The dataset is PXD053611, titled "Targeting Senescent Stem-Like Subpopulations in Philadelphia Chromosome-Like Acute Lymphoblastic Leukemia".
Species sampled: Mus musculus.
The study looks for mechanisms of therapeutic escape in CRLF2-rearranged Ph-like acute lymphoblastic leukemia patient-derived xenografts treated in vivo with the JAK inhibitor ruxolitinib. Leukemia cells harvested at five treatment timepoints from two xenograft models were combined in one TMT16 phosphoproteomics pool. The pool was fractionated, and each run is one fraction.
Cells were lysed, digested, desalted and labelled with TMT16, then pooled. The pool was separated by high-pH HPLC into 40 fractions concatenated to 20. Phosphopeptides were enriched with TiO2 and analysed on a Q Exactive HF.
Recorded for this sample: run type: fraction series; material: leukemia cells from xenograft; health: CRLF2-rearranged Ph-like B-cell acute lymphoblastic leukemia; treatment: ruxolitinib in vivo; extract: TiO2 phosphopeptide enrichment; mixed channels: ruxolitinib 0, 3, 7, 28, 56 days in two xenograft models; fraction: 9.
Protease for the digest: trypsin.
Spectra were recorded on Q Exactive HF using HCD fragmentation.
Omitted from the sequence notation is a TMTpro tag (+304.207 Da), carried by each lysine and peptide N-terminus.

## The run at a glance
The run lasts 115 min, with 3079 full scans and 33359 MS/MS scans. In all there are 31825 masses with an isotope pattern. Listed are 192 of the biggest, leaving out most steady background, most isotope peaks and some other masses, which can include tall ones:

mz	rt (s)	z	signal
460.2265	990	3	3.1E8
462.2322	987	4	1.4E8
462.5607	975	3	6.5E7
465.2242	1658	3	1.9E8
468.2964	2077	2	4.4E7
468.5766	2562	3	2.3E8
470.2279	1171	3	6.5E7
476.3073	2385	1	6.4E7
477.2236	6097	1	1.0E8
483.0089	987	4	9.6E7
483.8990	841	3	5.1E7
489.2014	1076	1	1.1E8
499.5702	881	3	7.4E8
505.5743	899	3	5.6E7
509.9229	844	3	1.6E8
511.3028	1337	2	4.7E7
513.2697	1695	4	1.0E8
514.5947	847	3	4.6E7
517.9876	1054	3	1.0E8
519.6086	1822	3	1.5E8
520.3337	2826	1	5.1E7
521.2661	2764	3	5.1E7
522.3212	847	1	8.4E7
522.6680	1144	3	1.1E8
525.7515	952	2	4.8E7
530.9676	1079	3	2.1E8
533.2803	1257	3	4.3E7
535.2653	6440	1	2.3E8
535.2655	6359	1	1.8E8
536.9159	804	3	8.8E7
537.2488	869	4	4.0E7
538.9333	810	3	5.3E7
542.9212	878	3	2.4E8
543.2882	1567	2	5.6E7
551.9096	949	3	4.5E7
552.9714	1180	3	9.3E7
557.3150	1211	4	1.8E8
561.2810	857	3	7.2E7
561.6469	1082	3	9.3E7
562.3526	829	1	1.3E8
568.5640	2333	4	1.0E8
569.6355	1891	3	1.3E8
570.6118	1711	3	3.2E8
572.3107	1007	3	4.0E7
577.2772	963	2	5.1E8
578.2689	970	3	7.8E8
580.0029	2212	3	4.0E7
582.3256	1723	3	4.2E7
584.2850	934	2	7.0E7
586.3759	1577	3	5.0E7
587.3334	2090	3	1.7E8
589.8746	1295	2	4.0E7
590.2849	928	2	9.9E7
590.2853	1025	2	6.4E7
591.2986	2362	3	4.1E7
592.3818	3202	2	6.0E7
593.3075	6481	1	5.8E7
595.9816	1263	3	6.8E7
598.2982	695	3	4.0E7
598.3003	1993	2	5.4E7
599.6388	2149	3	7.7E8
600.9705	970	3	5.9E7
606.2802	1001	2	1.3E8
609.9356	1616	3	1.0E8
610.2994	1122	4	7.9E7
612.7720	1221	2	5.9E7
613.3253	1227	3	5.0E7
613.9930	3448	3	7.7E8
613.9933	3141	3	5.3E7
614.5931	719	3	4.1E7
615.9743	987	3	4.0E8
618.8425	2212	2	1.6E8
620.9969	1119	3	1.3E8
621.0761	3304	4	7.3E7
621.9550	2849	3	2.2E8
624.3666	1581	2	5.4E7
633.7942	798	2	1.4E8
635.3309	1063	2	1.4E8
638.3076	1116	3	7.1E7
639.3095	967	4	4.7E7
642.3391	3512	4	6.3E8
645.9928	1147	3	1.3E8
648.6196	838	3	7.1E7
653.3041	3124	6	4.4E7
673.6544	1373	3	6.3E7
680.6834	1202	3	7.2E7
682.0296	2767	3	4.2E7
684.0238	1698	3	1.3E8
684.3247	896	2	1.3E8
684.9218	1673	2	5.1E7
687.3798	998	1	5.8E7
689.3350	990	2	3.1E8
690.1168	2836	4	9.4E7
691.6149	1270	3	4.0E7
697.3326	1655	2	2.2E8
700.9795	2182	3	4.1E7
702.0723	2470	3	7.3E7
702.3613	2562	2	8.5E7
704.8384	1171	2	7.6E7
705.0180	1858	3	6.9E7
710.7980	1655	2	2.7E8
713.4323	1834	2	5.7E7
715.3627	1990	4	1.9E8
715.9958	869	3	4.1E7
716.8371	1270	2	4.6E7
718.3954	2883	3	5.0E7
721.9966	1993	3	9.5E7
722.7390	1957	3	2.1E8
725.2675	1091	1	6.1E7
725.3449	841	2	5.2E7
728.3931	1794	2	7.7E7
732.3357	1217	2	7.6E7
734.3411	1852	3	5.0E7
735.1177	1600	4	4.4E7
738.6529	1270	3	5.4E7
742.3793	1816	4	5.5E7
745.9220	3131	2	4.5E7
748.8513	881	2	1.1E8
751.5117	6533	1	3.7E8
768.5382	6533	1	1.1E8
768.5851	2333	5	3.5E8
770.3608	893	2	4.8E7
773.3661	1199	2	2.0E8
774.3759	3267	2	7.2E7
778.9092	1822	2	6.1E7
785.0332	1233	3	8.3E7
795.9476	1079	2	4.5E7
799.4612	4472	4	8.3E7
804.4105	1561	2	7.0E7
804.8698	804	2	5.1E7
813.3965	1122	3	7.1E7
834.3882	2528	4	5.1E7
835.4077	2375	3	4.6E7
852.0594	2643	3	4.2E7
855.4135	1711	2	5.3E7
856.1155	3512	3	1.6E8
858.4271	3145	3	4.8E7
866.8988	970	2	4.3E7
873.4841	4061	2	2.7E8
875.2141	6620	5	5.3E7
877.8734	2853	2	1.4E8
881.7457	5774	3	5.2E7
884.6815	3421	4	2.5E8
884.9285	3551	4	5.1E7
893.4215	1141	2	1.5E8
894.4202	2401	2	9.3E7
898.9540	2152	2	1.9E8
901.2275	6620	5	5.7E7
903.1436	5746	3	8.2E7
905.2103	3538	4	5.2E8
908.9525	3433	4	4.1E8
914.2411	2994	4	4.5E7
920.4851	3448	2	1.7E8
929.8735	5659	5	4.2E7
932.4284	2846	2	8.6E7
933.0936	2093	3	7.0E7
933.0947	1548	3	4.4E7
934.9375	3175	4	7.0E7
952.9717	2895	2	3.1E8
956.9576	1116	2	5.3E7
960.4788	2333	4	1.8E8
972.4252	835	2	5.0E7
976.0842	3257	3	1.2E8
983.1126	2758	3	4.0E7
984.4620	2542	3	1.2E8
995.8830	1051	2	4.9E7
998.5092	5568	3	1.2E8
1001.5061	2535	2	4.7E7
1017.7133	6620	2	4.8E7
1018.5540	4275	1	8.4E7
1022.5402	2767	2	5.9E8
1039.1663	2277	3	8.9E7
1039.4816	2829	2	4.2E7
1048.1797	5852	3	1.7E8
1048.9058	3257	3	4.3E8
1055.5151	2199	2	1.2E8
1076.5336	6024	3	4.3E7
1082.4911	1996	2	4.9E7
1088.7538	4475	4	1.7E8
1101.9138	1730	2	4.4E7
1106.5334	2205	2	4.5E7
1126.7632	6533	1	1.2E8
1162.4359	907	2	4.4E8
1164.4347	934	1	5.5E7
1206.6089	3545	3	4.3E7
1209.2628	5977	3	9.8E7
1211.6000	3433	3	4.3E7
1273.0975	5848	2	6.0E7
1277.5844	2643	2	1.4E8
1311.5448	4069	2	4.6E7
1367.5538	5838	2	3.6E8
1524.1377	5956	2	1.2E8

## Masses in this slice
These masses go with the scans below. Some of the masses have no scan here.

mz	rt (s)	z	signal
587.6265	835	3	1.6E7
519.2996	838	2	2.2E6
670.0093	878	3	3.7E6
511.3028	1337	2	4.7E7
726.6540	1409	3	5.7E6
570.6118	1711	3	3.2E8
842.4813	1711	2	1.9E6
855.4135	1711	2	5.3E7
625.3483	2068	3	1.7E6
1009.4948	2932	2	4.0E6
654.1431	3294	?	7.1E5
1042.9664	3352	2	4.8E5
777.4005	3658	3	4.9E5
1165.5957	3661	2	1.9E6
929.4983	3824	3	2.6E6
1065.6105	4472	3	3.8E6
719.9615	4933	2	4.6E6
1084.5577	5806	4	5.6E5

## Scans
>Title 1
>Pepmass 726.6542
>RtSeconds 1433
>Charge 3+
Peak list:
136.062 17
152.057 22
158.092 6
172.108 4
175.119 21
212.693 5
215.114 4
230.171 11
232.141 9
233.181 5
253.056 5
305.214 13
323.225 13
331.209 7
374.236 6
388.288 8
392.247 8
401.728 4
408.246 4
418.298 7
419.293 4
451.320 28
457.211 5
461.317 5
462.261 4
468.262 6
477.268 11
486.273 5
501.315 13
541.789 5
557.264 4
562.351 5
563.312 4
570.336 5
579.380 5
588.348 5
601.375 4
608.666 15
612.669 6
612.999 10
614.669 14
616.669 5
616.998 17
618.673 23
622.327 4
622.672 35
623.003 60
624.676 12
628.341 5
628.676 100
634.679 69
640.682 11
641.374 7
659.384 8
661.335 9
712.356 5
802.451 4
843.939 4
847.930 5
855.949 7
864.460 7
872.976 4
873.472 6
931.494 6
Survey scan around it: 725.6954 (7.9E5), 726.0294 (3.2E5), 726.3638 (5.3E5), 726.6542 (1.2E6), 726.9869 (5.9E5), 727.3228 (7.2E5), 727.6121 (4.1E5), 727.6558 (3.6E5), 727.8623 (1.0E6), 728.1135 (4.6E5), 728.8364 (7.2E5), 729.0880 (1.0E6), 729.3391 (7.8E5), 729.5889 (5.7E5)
Top hit: none found

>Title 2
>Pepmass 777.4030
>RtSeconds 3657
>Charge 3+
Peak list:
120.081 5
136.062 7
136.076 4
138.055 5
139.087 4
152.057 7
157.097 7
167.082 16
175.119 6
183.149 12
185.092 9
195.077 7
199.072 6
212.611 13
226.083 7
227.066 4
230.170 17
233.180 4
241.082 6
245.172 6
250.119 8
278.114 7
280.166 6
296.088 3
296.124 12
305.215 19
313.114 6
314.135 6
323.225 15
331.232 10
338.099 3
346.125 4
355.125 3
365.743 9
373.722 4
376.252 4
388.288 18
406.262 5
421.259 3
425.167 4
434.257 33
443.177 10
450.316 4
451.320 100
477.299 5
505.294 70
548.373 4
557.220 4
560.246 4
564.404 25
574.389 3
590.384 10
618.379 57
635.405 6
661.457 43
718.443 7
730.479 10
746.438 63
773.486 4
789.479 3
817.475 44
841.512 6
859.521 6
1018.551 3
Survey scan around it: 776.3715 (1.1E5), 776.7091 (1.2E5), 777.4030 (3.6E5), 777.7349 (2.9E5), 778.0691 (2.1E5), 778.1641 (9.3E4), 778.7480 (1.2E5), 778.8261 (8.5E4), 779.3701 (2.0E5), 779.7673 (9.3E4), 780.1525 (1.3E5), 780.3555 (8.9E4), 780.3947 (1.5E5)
Top hit: EAIQAPSEENES[+79.9663]PLK
Estimated probability: 90%
Peak identities:
  451.320 y1+
  564.404 y2+
  661.457 y3+
  331.232 y3++
  434.257 b1+
  505.294 b2+
  618.379 b3+
  746.438 b4+
  817.475 b5+
  730.479 y4-H3PO4+
  365.743 y4-H3PO4++
  859.521 y5-H3PO4+
  406.262 a1+
  477.299 a2+
  590.384 a3+
  718.443 a4+
  789.479 a5+
  157.097 int. PS-CO
  167.082 int. PS-H2O
  185.092 int. PS
  296.124 int. PSE-H2O
  314.135 int. PSE
  346.125 int. SEE
  443.177 int. PSEE
  557.220 int. PSEEN
  305.215 intact tag

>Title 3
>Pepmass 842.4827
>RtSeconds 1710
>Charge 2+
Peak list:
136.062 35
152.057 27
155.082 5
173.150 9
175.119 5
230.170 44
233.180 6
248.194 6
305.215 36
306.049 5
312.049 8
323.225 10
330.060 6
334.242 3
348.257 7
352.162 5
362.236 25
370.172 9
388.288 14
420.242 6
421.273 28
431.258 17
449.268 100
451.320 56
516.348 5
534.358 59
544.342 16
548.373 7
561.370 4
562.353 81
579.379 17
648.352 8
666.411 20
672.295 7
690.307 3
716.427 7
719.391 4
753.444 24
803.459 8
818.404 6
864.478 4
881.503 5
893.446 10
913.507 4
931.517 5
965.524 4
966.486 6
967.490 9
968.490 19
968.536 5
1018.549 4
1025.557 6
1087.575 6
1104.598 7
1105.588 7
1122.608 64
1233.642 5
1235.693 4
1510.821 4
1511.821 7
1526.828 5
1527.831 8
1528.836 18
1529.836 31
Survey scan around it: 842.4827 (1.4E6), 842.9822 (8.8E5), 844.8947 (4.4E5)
Top hit: GSLPGSQSSQK
Estimated probability: 99%
Peak identities:
  451.320 y1+
  579.379 y2+
  666.411 y3+
  753.444 y4+
  881.503 y5+
  968.536 y6+
  1025.557 y7+
  1122.608 y8+
  1235.693 y9+
  362.236 b1+
  449.268 b2+
  562.353 b3+
  716.427 b5+
  803.459 b6+
  931.517 b7+
  1018.549 b8+
  1105.588 b9+
  1233.642 b10+
  561.370 y2-H2O+
  864.478 y5-NH3+
  1104.598 y8-H2O+
  431.258 b2-H2O+
  544.342 b3-H2O+
  913.507 b7-H2O+
  1087.575 b9-H2O+
  334.242 a1+
  421.273 a2+
  534.358 a3+
  155.082 int. PG
  370.172 int. PGSQ
  305.215 intact tag

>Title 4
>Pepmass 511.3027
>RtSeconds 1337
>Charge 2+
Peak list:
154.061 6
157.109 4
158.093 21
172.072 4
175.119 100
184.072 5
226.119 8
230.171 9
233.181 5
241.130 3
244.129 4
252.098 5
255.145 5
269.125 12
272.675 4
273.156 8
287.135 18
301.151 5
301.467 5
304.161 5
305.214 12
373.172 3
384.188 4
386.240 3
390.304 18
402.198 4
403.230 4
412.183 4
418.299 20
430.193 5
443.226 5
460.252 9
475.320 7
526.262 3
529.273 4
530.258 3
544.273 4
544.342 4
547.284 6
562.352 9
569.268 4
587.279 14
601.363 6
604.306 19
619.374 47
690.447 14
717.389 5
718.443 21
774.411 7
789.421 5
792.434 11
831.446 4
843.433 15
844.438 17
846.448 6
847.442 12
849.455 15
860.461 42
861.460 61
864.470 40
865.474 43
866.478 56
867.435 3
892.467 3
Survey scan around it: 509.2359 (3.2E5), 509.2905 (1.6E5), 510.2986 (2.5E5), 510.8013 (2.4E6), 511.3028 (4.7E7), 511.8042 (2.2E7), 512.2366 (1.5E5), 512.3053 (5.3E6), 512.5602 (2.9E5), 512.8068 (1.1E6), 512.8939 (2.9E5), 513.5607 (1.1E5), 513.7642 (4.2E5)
Top hit: IGSGVER
Estimated probability: 99%
Peak identities:
  175.119 y1+
  304.161 y2+
  403.230 y3+
  460.252 y4+
  547.284 y5+
  604.306 y6+
  418.299 b1+
  475.320 b2+
  562.352 b3+
  619.374 b4+
  718.443 b5+
  157.109 y1-H2O+
  158.093 y1-NH3+
  287.135 y2-NH3+
  443.226 y4-NH3+
  529.273 y5-H2O+
  530.258 y5-NH3+
  587.279 y6-NH3+
  544.342 b3-H2O+
  601.363 b4-H2O+
  390.304 a1+
  690.447 a5+
  226.119 int. SGV-H2O
  244.129 int. SGV
  301.151 int. GSGV
  373.172 int. SGVE
  305.214 intact tag

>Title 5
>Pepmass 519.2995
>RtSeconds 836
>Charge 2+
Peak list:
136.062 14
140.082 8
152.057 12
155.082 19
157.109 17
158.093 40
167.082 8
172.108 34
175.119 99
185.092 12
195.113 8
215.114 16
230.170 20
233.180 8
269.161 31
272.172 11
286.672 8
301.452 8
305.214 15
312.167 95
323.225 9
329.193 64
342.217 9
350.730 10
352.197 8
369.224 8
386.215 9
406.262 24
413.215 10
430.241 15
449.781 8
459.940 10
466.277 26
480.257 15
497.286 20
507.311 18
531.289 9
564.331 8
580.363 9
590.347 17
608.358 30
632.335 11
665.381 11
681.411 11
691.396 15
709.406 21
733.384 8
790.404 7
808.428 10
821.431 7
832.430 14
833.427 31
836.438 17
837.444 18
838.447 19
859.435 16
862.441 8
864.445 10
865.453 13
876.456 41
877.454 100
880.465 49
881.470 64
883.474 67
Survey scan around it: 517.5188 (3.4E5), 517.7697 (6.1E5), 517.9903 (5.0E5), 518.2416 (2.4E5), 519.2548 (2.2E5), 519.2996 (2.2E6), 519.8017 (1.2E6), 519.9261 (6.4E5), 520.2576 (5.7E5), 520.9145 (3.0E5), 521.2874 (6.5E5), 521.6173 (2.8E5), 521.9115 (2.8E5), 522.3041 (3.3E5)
Top hit: TTTASPR
Estimated probability: 98%
Peak identities:
  175.119 y1+
  272.172 y2+
  430.241 y4+
  531.289 y5+
  632.335 y6+
  406.262 b1+
  507.311 b2+
  608.358 b3+
  157.109 y1-H2O+
  158.093 y1-NH3+
  413.215 y4-NH3+
  590.347 b3-H2O+
  580.363 a3+
  305.214 intact tag

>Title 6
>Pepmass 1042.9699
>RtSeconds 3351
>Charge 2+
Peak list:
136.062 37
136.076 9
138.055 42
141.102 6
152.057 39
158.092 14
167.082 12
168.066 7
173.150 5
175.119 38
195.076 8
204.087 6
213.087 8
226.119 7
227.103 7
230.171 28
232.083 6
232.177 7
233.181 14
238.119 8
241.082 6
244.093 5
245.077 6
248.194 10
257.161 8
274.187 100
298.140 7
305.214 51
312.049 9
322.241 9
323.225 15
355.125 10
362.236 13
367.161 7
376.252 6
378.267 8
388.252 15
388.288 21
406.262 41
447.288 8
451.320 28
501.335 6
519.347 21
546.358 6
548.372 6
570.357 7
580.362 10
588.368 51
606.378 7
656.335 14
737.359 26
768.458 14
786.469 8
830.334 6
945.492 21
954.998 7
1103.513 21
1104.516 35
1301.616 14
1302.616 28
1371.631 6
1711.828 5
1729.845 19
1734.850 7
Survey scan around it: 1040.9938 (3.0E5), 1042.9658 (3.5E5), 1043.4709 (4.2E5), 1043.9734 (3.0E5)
Top hit: TLS[+79.9663]PTPS[+79.9663]AEGYQDVR
Estimated probability: 80%
Other possibilities: TLSPT[+79.9663]PS[+79.9663]AEGYQDVR (15%)
Too few site-determining ions to place the modification firmly.
Peak identities for the leading candidate:
  175.119 y1+
  274.187 y2+
  737.359 y6+
  406.262 b1+
  519.347 b2+
  158.092 y1-NH3+
  257.161 y2-NH3+
  1103.513 y10-H3PO4+
  1301.616 y12-H3PO4+
  501.335 b2-H2O+
  588.368 b3-H3PO4+
  786.469 b5-H3PO4+
  378.267 a1+
  136.076 immonium Y
  305.214 intact tag

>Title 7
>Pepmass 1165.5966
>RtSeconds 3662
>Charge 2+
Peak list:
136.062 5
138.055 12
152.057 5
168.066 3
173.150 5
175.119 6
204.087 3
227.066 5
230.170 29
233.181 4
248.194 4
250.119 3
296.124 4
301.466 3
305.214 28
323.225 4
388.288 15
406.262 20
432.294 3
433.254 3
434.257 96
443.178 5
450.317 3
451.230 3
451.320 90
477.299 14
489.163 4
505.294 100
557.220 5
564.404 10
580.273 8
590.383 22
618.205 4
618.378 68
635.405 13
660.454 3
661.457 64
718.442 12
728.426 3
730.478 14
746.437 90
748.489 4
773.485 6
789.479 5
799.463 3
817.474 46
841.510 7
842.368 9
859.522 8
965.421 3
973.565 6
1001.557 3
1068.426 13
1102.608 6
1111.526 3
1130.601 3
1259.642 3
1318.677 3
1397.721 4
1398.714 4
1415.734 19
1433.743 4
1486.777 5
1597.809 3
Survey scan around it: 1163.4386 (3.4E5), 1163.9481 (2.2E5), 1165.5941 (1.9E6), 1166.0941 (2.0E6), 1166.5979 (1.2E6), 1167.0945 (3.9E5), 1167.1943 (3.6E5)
The same neutral mass as scan 2, at another charge and at about the same time. Recurring here: that scan's b1+, b2+, b3+, b4+, b5+, y1+, y2+ and y3+.
Top hit: EAIQAPSEENES[+79.9663]PLK
Estimated probability: 99%
Peak identities:
  451.320 y1+
  564.404 y2+
  661.457 y3+
  434.257 b1+
  505.294 b2+
  618.378 b3+
  746.437 b4+
  817.474 b5+
  1001.557 b7+
  1130.601 b8+
  1259.642 b9+
  730.478 y4-H3PO4+
  859.522 y5-H3PO4+
  973.565 y6-H3PO4+
  1102.608 y7-H3PO4+
  1318.677 y9-H3PO4+
  1415.734 y10-H3PO4+
  1486.777 y11-H3PO4+
  728.426 b4-H2O+
  799.463 b5-H2O+
  406.262 a1+
  477.299 a2+
  590.383 a3+
  718.442 a4+
  789.479 a5+
  443.178 int. PSEE
  557.220 int. PSEEN
  305.214 intact tag

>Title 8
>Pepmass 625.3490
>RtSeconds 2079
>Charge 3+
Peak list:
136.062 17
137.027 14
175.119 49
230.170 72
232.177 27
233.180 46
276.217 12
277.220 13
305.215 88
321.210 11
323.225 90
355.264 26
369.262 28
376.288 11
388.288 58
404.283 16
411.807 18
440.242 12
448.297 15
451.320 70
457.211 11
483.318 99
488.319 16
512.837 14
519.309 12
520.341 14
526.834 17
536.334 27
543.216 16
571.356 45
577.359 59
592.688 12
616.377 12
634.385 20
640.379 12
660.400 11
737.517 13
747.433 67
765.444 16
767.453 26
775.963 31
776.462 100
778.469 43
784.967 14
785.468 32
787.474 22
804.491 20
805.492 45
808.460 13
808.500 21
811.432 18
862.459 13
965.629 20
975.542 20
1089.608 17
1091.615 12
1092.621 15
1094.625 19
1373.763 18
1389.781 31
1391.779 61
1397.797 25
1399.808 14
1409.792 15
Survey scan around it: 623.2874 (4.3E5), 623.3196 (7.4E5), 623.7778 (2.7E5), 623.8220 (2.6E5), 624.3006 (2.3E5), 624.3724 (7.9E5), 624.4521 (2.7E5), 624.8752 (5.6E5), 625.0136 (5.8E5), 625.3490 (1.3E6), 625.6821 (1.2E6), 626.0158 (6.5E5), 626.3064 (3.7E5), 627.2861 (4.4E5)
Top hit: KLDSM[+15.9949]GS[+79.9663]K
Estimated probability: 95%
Peak identities:
  451.320 y1+
  737.517 b1+
  369.262 b1++
  965.629 b3+
  483.318 b3++
  526.834 b4++
  520.341 y2-H3PO4+
  577.359 y3-H3PO4+
  811.432 y5-H3PO4+
  592.688 p-H3PO4+++
  305.215 intact tag

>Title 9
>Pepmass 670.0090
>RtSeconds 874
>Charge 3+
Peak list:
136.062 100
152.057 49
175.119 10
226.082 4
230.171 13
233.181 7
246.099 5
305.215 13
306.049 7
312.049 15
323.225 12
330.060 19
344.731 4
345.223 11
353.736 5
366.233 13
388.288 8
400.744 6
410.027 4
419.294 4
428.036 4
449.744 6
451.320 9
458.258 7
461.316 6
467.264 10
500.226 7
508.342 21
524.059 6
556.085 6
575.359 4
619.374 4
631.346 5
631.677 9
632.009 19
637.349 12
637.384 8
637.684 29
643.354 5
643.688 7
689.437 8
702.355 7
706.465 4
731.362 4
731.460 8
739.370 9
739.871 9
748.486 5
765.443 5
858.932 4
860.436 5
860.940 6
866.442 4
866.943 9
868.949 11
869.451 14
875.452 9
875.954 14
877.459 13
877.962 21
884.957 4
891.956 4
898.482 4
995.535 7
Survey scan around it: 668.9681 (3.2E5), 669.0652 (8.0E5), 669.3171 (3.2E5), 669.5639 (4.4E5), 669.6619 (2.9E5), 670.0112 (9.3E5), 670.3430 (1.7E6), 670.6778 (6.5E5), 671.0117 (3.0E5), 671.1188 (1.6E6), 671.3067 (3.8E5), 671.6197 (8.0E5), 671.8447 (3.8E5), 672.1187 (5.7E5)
Top hit: RNRS[+79.9663]DTEQEGK
Estimated probability: 98%
Peak identities:
  451.320 y1+
  508.342 y2+
  637.384 y3+
  765.443 y4+
  995.535 y6+
  461.316 b1+
  575.359 b2+
  731.460 b3+
  366.233 b3++
  619.374 y3-H2O+
  877.459 y5-NH3+
  400.744 b4-H3PO4++
  458.258 b5-H3PO4++
  637.349 p-H3PO4+++
  305.215 intact tag

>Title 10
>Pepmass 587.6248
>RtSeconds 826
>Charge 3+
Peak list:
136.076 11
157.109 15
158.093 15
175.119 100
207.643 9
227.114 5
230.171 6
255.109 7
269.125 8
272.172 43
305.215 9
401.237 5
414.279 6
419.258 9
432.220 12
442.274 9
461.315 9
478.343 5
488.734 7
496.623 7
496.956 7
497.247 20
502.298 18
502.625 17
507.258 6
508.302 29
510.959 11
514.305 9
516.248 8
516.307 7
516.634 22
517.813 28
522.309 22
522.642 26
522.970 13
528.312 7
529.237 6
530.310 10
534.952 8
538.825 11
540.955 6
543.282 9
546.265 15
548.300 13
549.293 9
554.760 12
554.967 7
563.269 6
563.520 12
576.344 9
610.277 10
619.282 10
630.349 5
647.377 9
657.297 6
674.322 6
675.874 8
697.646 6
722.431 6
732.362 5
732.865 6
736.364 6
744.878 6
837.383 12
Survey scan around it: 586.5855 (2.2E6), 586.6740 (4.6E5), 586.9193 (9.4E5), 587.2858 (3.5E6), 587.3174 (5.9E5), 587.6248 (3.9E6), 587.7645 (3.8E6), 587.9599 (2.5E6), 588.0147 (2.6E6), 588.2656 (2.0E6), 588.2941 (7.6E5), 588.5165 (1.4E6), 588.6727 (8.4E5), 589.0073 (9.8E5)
Top hit: NESRS[+79.9663]EIRNDR picked at isotope +1
Estimated probability: 15%
Other possibilities: NES[+79.9663]RSEIRNDR picked at isotope +1 (15%)
Too few site-determining ions to place the modification firmly.
Peak identities for the leading candidate:
  175.119 y1+
  563.269 y8++
  419.258 b1+
  548.300 b2+
  157.109 y1-H2O+
  158.093 y1-NH3+
  305.215 intact tag

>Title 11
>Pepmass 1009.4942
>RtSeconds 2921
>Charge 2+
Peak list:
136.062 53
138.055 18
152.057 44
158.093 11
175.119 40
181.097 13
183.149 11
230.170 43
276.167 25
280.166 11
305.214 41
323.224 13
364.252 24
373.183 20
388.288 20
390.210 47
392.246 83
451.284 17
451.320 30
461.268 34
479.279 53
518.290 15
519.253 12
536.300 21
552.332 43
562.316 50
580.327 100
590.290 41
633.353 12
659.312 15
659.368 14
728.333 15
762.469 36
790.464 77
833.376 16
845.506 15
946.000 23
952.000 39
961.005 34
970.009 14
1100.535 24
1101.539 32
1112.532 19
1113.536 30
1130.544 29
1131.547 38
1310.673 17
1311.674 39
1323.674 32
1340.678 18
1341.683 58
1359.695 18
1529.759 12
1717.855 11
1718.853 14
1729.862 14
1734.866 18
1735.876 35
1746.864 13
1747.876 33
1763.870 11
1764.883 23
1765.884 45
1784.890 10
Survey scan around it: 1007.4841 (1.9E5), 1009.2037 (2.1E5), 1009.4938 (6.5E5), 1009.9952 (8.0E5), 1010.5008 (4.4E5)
Top hit: SSTPLPTVSSS[+79.9663]AENTR
Estimated probability: 85%
Other possibilities: SSTPLPTVS[+79.9663]SSAENTR (10%)
Too few site-determining ions to place the modification firmly.
Peak identities for the leading candidate:
  175.119 y1+
  276.167 y2+
  390.210 y3+
  519.253 y4+
  590.290 y5+
  392.246 b1+
  479.279 b2+
  580.327 b3+
  790.464 b5+
  158.093 y1-NH3+
  373.183 y3-NH3+
  659.312 y6-H3PO4+
  833.376 y8-H3PO4+
  1130.544 y11-H3PO4+
  1340.678 y13-H3PO4+
  461.268 b2-H2O+
  562.316 b3-H2O+
  659.368 b4-H2O+
  364.252 a1+
  451.284 a2+
  552.332 a3+
  762.469 a5+
  305.214 intact tag
  1131.547 y11-H3PO4+ M+1

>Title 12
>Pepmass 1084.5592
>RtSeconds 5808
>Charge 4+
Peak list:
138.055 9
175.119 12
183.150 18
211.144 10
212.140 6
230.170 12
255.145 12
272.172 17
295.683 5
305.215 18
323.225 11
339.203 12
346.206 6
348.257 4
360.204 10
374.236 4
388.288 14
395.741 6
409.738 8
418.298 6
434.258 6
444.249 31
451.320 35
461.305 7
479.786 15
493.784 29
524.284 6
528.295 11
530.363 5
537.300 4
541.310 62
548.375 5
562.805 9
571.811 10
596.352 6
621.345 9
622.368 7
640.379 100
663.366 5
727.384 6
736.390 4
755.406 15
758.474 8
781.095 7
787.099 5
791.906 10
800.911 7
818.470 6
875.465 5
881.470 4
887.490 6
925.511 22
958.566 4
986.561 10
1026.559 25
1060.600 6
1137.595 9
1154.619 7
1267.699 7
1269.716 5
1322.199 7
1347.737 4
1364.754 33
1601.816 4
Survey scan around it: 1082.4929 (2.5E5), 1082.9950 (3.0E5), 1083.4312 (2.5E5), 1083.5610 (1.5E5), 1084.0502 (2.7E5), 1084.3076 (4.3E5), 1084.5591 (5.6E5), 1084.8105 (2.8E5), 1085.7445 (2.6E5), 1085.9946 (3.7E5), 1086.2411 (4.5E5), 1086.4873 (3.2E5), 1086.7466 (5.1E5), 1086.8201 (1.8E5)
Top hit: EREVS[+79.9663]VSSVTEEPKLDSS[+79.9663]QLPLQTGLDVPATPR picked at isotope +2
Estimated probability: 20%
Other possibilities: EREVS[+79.9663]VSS[+79.9663]VTEEPKLDSSQLPLQTGLDVPATPR picked at isotope +2 (20%); EREVS[+79.9663]VSSVTEEPKLDS[+79.9663]SQLPLQTGLDVPATPR picked at isotope +2 (20%); EREVS[+79.9663]VSSVT[+79.9663]EEPKLDSSQLPLQTGLDVPATPR picked at isotope +2 (15%)
Too few site-determining ions to place the modification firmly.
Peak identities for the leading candidate:
  175.119 y1+
  272.172 y2+
  541.310 y5+
  640.379 y6+
  755.406 y7+
  925.511 y9+
  1026.559 y10+
  1154.619 y11+
  1267.699 y12+
  1364.754 y13+
  434.258 b1+
  295.683 b2++
  360.204 b3++
  818.470 b4+
  409.738 b4++
  255.145 y2-NH3+
  524.284 y5-NH3+
  622.368 y6-H2O+
  1137.595 y11-NH3+
  1347.737 y13-NH3+
  887.490 b5-H3PO4+
  986.561 b6-H3PO4+
  493.784 b6-H3PO4++
  537.300 b7-H3PO4++
  183.150 int. LP-CO
  211.144 int. LP
  339.203 int. QLP
  530.363 int. PK
  758.474 int. PKLD
  305.215 intact tag

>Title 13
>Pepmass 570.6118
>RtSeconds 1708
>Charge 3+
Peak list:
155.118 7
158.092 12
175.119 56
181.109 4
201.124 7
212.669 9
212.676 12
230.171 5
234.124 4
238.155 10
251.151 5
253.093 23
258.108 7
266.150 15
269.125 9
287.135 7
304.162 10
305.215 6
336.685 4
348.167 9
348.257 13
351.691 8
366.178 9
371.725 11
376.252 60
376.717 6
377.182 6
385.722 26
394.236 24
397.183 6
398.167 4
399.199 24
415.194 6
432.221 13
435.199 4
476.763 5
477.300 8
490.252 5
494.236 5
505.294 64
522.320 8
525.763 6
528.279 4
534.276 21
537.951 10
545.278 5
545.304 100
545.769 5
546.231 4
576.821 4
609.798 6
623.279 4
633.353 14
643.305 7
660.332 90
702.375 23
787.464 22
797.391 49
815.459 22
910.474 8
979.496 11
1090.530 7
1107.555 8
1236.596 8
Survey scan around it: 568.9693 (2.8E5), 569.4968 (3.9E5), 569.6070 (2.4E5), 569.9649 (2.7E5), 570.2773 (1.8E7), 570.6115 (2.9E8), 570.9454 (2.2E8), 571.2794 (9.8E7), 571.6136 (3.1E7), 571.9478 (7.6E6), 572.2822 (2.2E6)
Top hit: AEQS[+79.9663]LHDLQER
Estimated probability: 99%
Peak identities:
  175.119 y1+
  304.162 y2+
  432.221 y3+
  545.304 y4+
  660.332 y5+
  797.391 y6+
  399.199 y6++
  910.474 y7+
  376.252 b1+
  505.294 b2+
  633.353 b3+
  158.092 y1-NH3+
  287.135 y2-NH3+
  415.194 y3-NH3+
  528.279 y4-NH3+
  643.305 y5-NH3+
  979.496 y8-H3PO4+
  490.252 y8-H3PO4++
  1107.555 y9-H3PO4+
  1236.596 y10-H3PO4+
  702.375 b4-H3PO4+
  815.459 b5-H3PO4+
  476.763 b6-H3PO4++
  534.276 b7-H3PO4++
  348.257 a1+
  477.300 a2+
  537.951 p-H3PO4+++
  251.151 int. LH
  253.093 int. HD
  258.108 int. EQ
  366.178 int. LHD
  494.236 int. HDLQ
  305.215 intact tag

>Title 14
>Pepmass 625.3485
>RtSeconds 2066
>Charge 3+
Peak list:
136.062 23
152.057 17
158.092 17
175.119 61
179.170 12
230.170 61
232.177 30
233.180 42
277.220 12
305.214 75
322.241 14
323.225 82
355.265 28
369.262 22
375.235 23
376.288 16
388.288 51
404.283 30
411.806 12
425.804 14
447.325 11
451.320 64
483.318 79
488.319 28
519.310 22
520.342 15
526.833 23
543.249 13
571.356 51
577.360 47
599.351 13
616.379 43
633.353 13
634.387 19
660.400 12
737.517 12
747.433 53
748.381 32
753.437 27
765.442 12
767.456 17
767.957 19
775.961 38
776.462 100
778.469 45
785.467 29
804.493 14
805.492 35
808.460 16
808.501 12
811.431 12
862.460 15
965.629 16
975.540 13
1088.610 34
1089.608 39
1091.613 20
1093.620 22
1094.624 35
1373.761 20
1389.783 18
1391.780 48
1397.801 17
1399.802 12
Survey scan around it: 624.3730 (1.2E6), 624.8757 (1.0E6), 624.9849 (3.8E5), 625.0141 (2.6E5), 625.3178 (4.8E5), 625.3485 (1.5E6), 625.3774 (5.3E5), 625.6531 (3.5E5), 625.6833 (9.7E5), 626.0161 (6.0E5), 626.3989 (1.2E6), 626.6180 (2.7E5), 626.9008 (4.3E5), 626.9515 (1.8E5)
Same precursor as scan 8 and at about the same time. Shared peaks include scan 8's b1+, b1++, b3+, b3++, b4++ and y1+.
Top hit: KLDSM[+15.9949]GS[+79.9663]K
Estimated probability: 99%
Peak identities:
  451.320 y1+
  737.517 b1+
  369.262 b1++
  425.804 b2++
  965.629 b3+
  483.318 b3++
  526.833 b4++
  520.342 y2-H3PO4+
  577.360 y3-H3PO4+
  811.431 y5-H3PO4+
  305.214 intact tag

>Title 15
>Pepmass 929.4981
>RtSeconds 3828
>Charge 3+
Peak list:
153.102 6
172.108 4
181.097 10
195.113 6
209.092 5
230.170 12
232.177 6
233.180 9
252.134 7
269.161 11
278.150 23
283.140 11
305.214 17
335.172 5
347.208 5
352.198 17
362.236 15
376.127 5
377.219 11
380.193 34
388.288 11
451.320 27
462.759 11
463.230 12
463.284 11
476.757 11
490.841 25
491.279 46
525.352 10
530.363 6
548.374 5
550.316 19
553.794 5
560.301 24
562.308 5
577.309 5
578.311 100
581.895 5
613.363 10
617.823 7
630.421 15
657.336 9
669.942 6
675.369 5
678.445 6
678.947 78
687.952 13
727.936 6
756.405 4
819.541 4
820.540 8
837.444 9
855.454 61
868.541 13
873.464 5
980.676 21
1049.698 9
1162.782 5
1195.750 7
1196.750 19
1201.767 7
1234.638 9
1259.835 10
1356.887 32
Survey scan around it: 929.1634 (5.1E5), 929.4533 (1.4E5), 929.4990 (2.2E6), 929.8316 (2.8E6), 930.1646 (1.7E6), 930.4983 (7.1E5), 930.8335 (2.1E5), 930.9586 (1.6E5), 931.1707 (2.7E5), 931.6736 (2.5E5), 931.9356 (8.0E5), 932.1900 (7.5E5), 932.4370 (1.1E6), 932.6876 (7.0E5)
Top hit: GEGPPT[+79.9663]PPSQPPLS[+79.9663]PKK
Estimated probability: 70%
Other possibilities: GEGPPTPPS[+79.9663]QPPLS[+79.9663]PKK (25%)
Too few site-determining ions to place the modification firmly.
Peak identities for the leading candidate:
  451.320 y1+
  980.676 y3+
  490.841 y3++
  727.936 y7++
  362.236 b1+
  491.279 b2+
  1049.698 y4-H3PO4+
  525.352 y4-H3PO4++
  1162.782 y5-H3PO4+
  581.895 y5-H3PO4++
  1259.835 y6-H3PO4+
  630.421 y6-H3PO4++
  1356.887 y7-H3PO4+
  678.947 y7-H3PO4++
  1234.638 b10-H3PO4+
  463.284 a2+
  252.134 int. GPP
  376.127 int. PPT[+79.9663]
  305.214 intact tag

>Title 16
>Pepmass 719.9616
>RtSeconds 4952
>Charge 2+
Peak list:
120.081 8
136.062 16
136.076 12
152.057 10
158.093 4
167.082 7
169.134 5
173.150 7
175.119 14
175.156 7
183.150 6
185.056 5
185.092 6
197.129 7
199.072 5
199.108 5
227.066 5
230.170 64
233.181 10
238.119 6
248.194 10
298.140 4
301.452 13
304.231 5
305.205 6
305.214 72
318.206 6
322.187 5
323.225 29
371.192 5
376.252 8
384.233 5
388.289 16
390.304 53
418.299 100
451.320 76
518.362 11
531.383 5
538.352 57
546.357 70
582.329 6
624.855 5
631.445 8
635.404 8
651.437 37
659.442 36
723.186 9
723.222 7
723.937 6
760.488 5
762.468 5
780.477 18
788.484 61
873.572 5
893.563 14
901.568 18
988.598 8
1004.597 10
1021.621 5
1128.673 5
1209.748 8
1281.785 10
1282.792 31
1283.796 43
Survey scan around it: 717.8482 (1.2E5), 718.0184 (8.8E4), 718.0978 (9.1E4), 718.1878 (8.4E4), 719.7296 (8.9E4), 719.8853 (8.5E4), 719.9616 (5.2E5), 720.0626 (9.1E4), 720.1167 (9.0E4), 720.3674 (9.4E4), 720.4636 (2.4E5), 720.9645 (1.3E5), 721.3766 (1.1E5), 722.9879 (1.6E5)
Top hit: LQLELSK
Estimated probability: 99%
Peak identities:
  451.320 y1+
  538.352 y2+
  651.437 y3+
  780.477 y4+
  893.563 y5+
  1021.621 y6+
  418.299 b1+
  546.357 b2+
  659.442 b3+
  788.484 b4+
  901.568 b5+
  988.598 b6+
  762.468 y4-H2O+
  1004.597 y6-NH3+
  390.304 a1+
  518.362 a2+
  631.445 a3+
  760.488 a4+
  873.572 a5+
  371.192 int. QLE
  305.214 intact tag

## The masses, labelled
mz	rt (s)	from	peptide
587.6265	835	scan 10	NESRS[+79.9663]EIRNDR picked at isotope +1 (only a guess)
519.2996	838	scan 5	TTTASPR
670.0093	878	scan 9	RNRS[+79.9663]DTEQEGK
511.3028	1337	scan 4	IGSGVER
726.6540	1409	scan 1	unlabelled
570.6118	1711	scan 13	AEQS[+79.9663]LHDLQER
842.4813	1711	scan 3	GSLPGSQSSQK
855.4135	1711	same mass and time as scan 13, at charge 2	AEQS[+79.9663]LHDLQER
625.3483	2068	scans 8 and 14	KLDSM[+15.9949]GS[+79.9663]K
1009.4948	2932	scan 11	SSTPLPTVSSS[+79.9663]AENTR (site uncertain)
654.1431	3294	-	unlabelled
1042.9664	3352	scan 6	TLS[+79.9663]PTPS[+79.9663]AEGYQDVR (site uncertain)
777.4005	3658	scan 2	EAIQAPSEENES[+79.9663]PLK
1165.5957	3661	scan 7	EAIQAPSEENES[+79.9663]PLK
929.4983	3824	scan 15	GEGPPT[+79.9663]PPSQPPLS[+79.9663]PKK (site uncertain)
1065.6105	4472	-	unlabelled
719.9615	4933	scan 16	LQLELSK
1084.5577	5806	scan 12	EREVS[+79.9663]VSSVTEEPKLDSS[+79.9663]QLPLQTGLDVPATPR picked at isotope +2 (only a guess)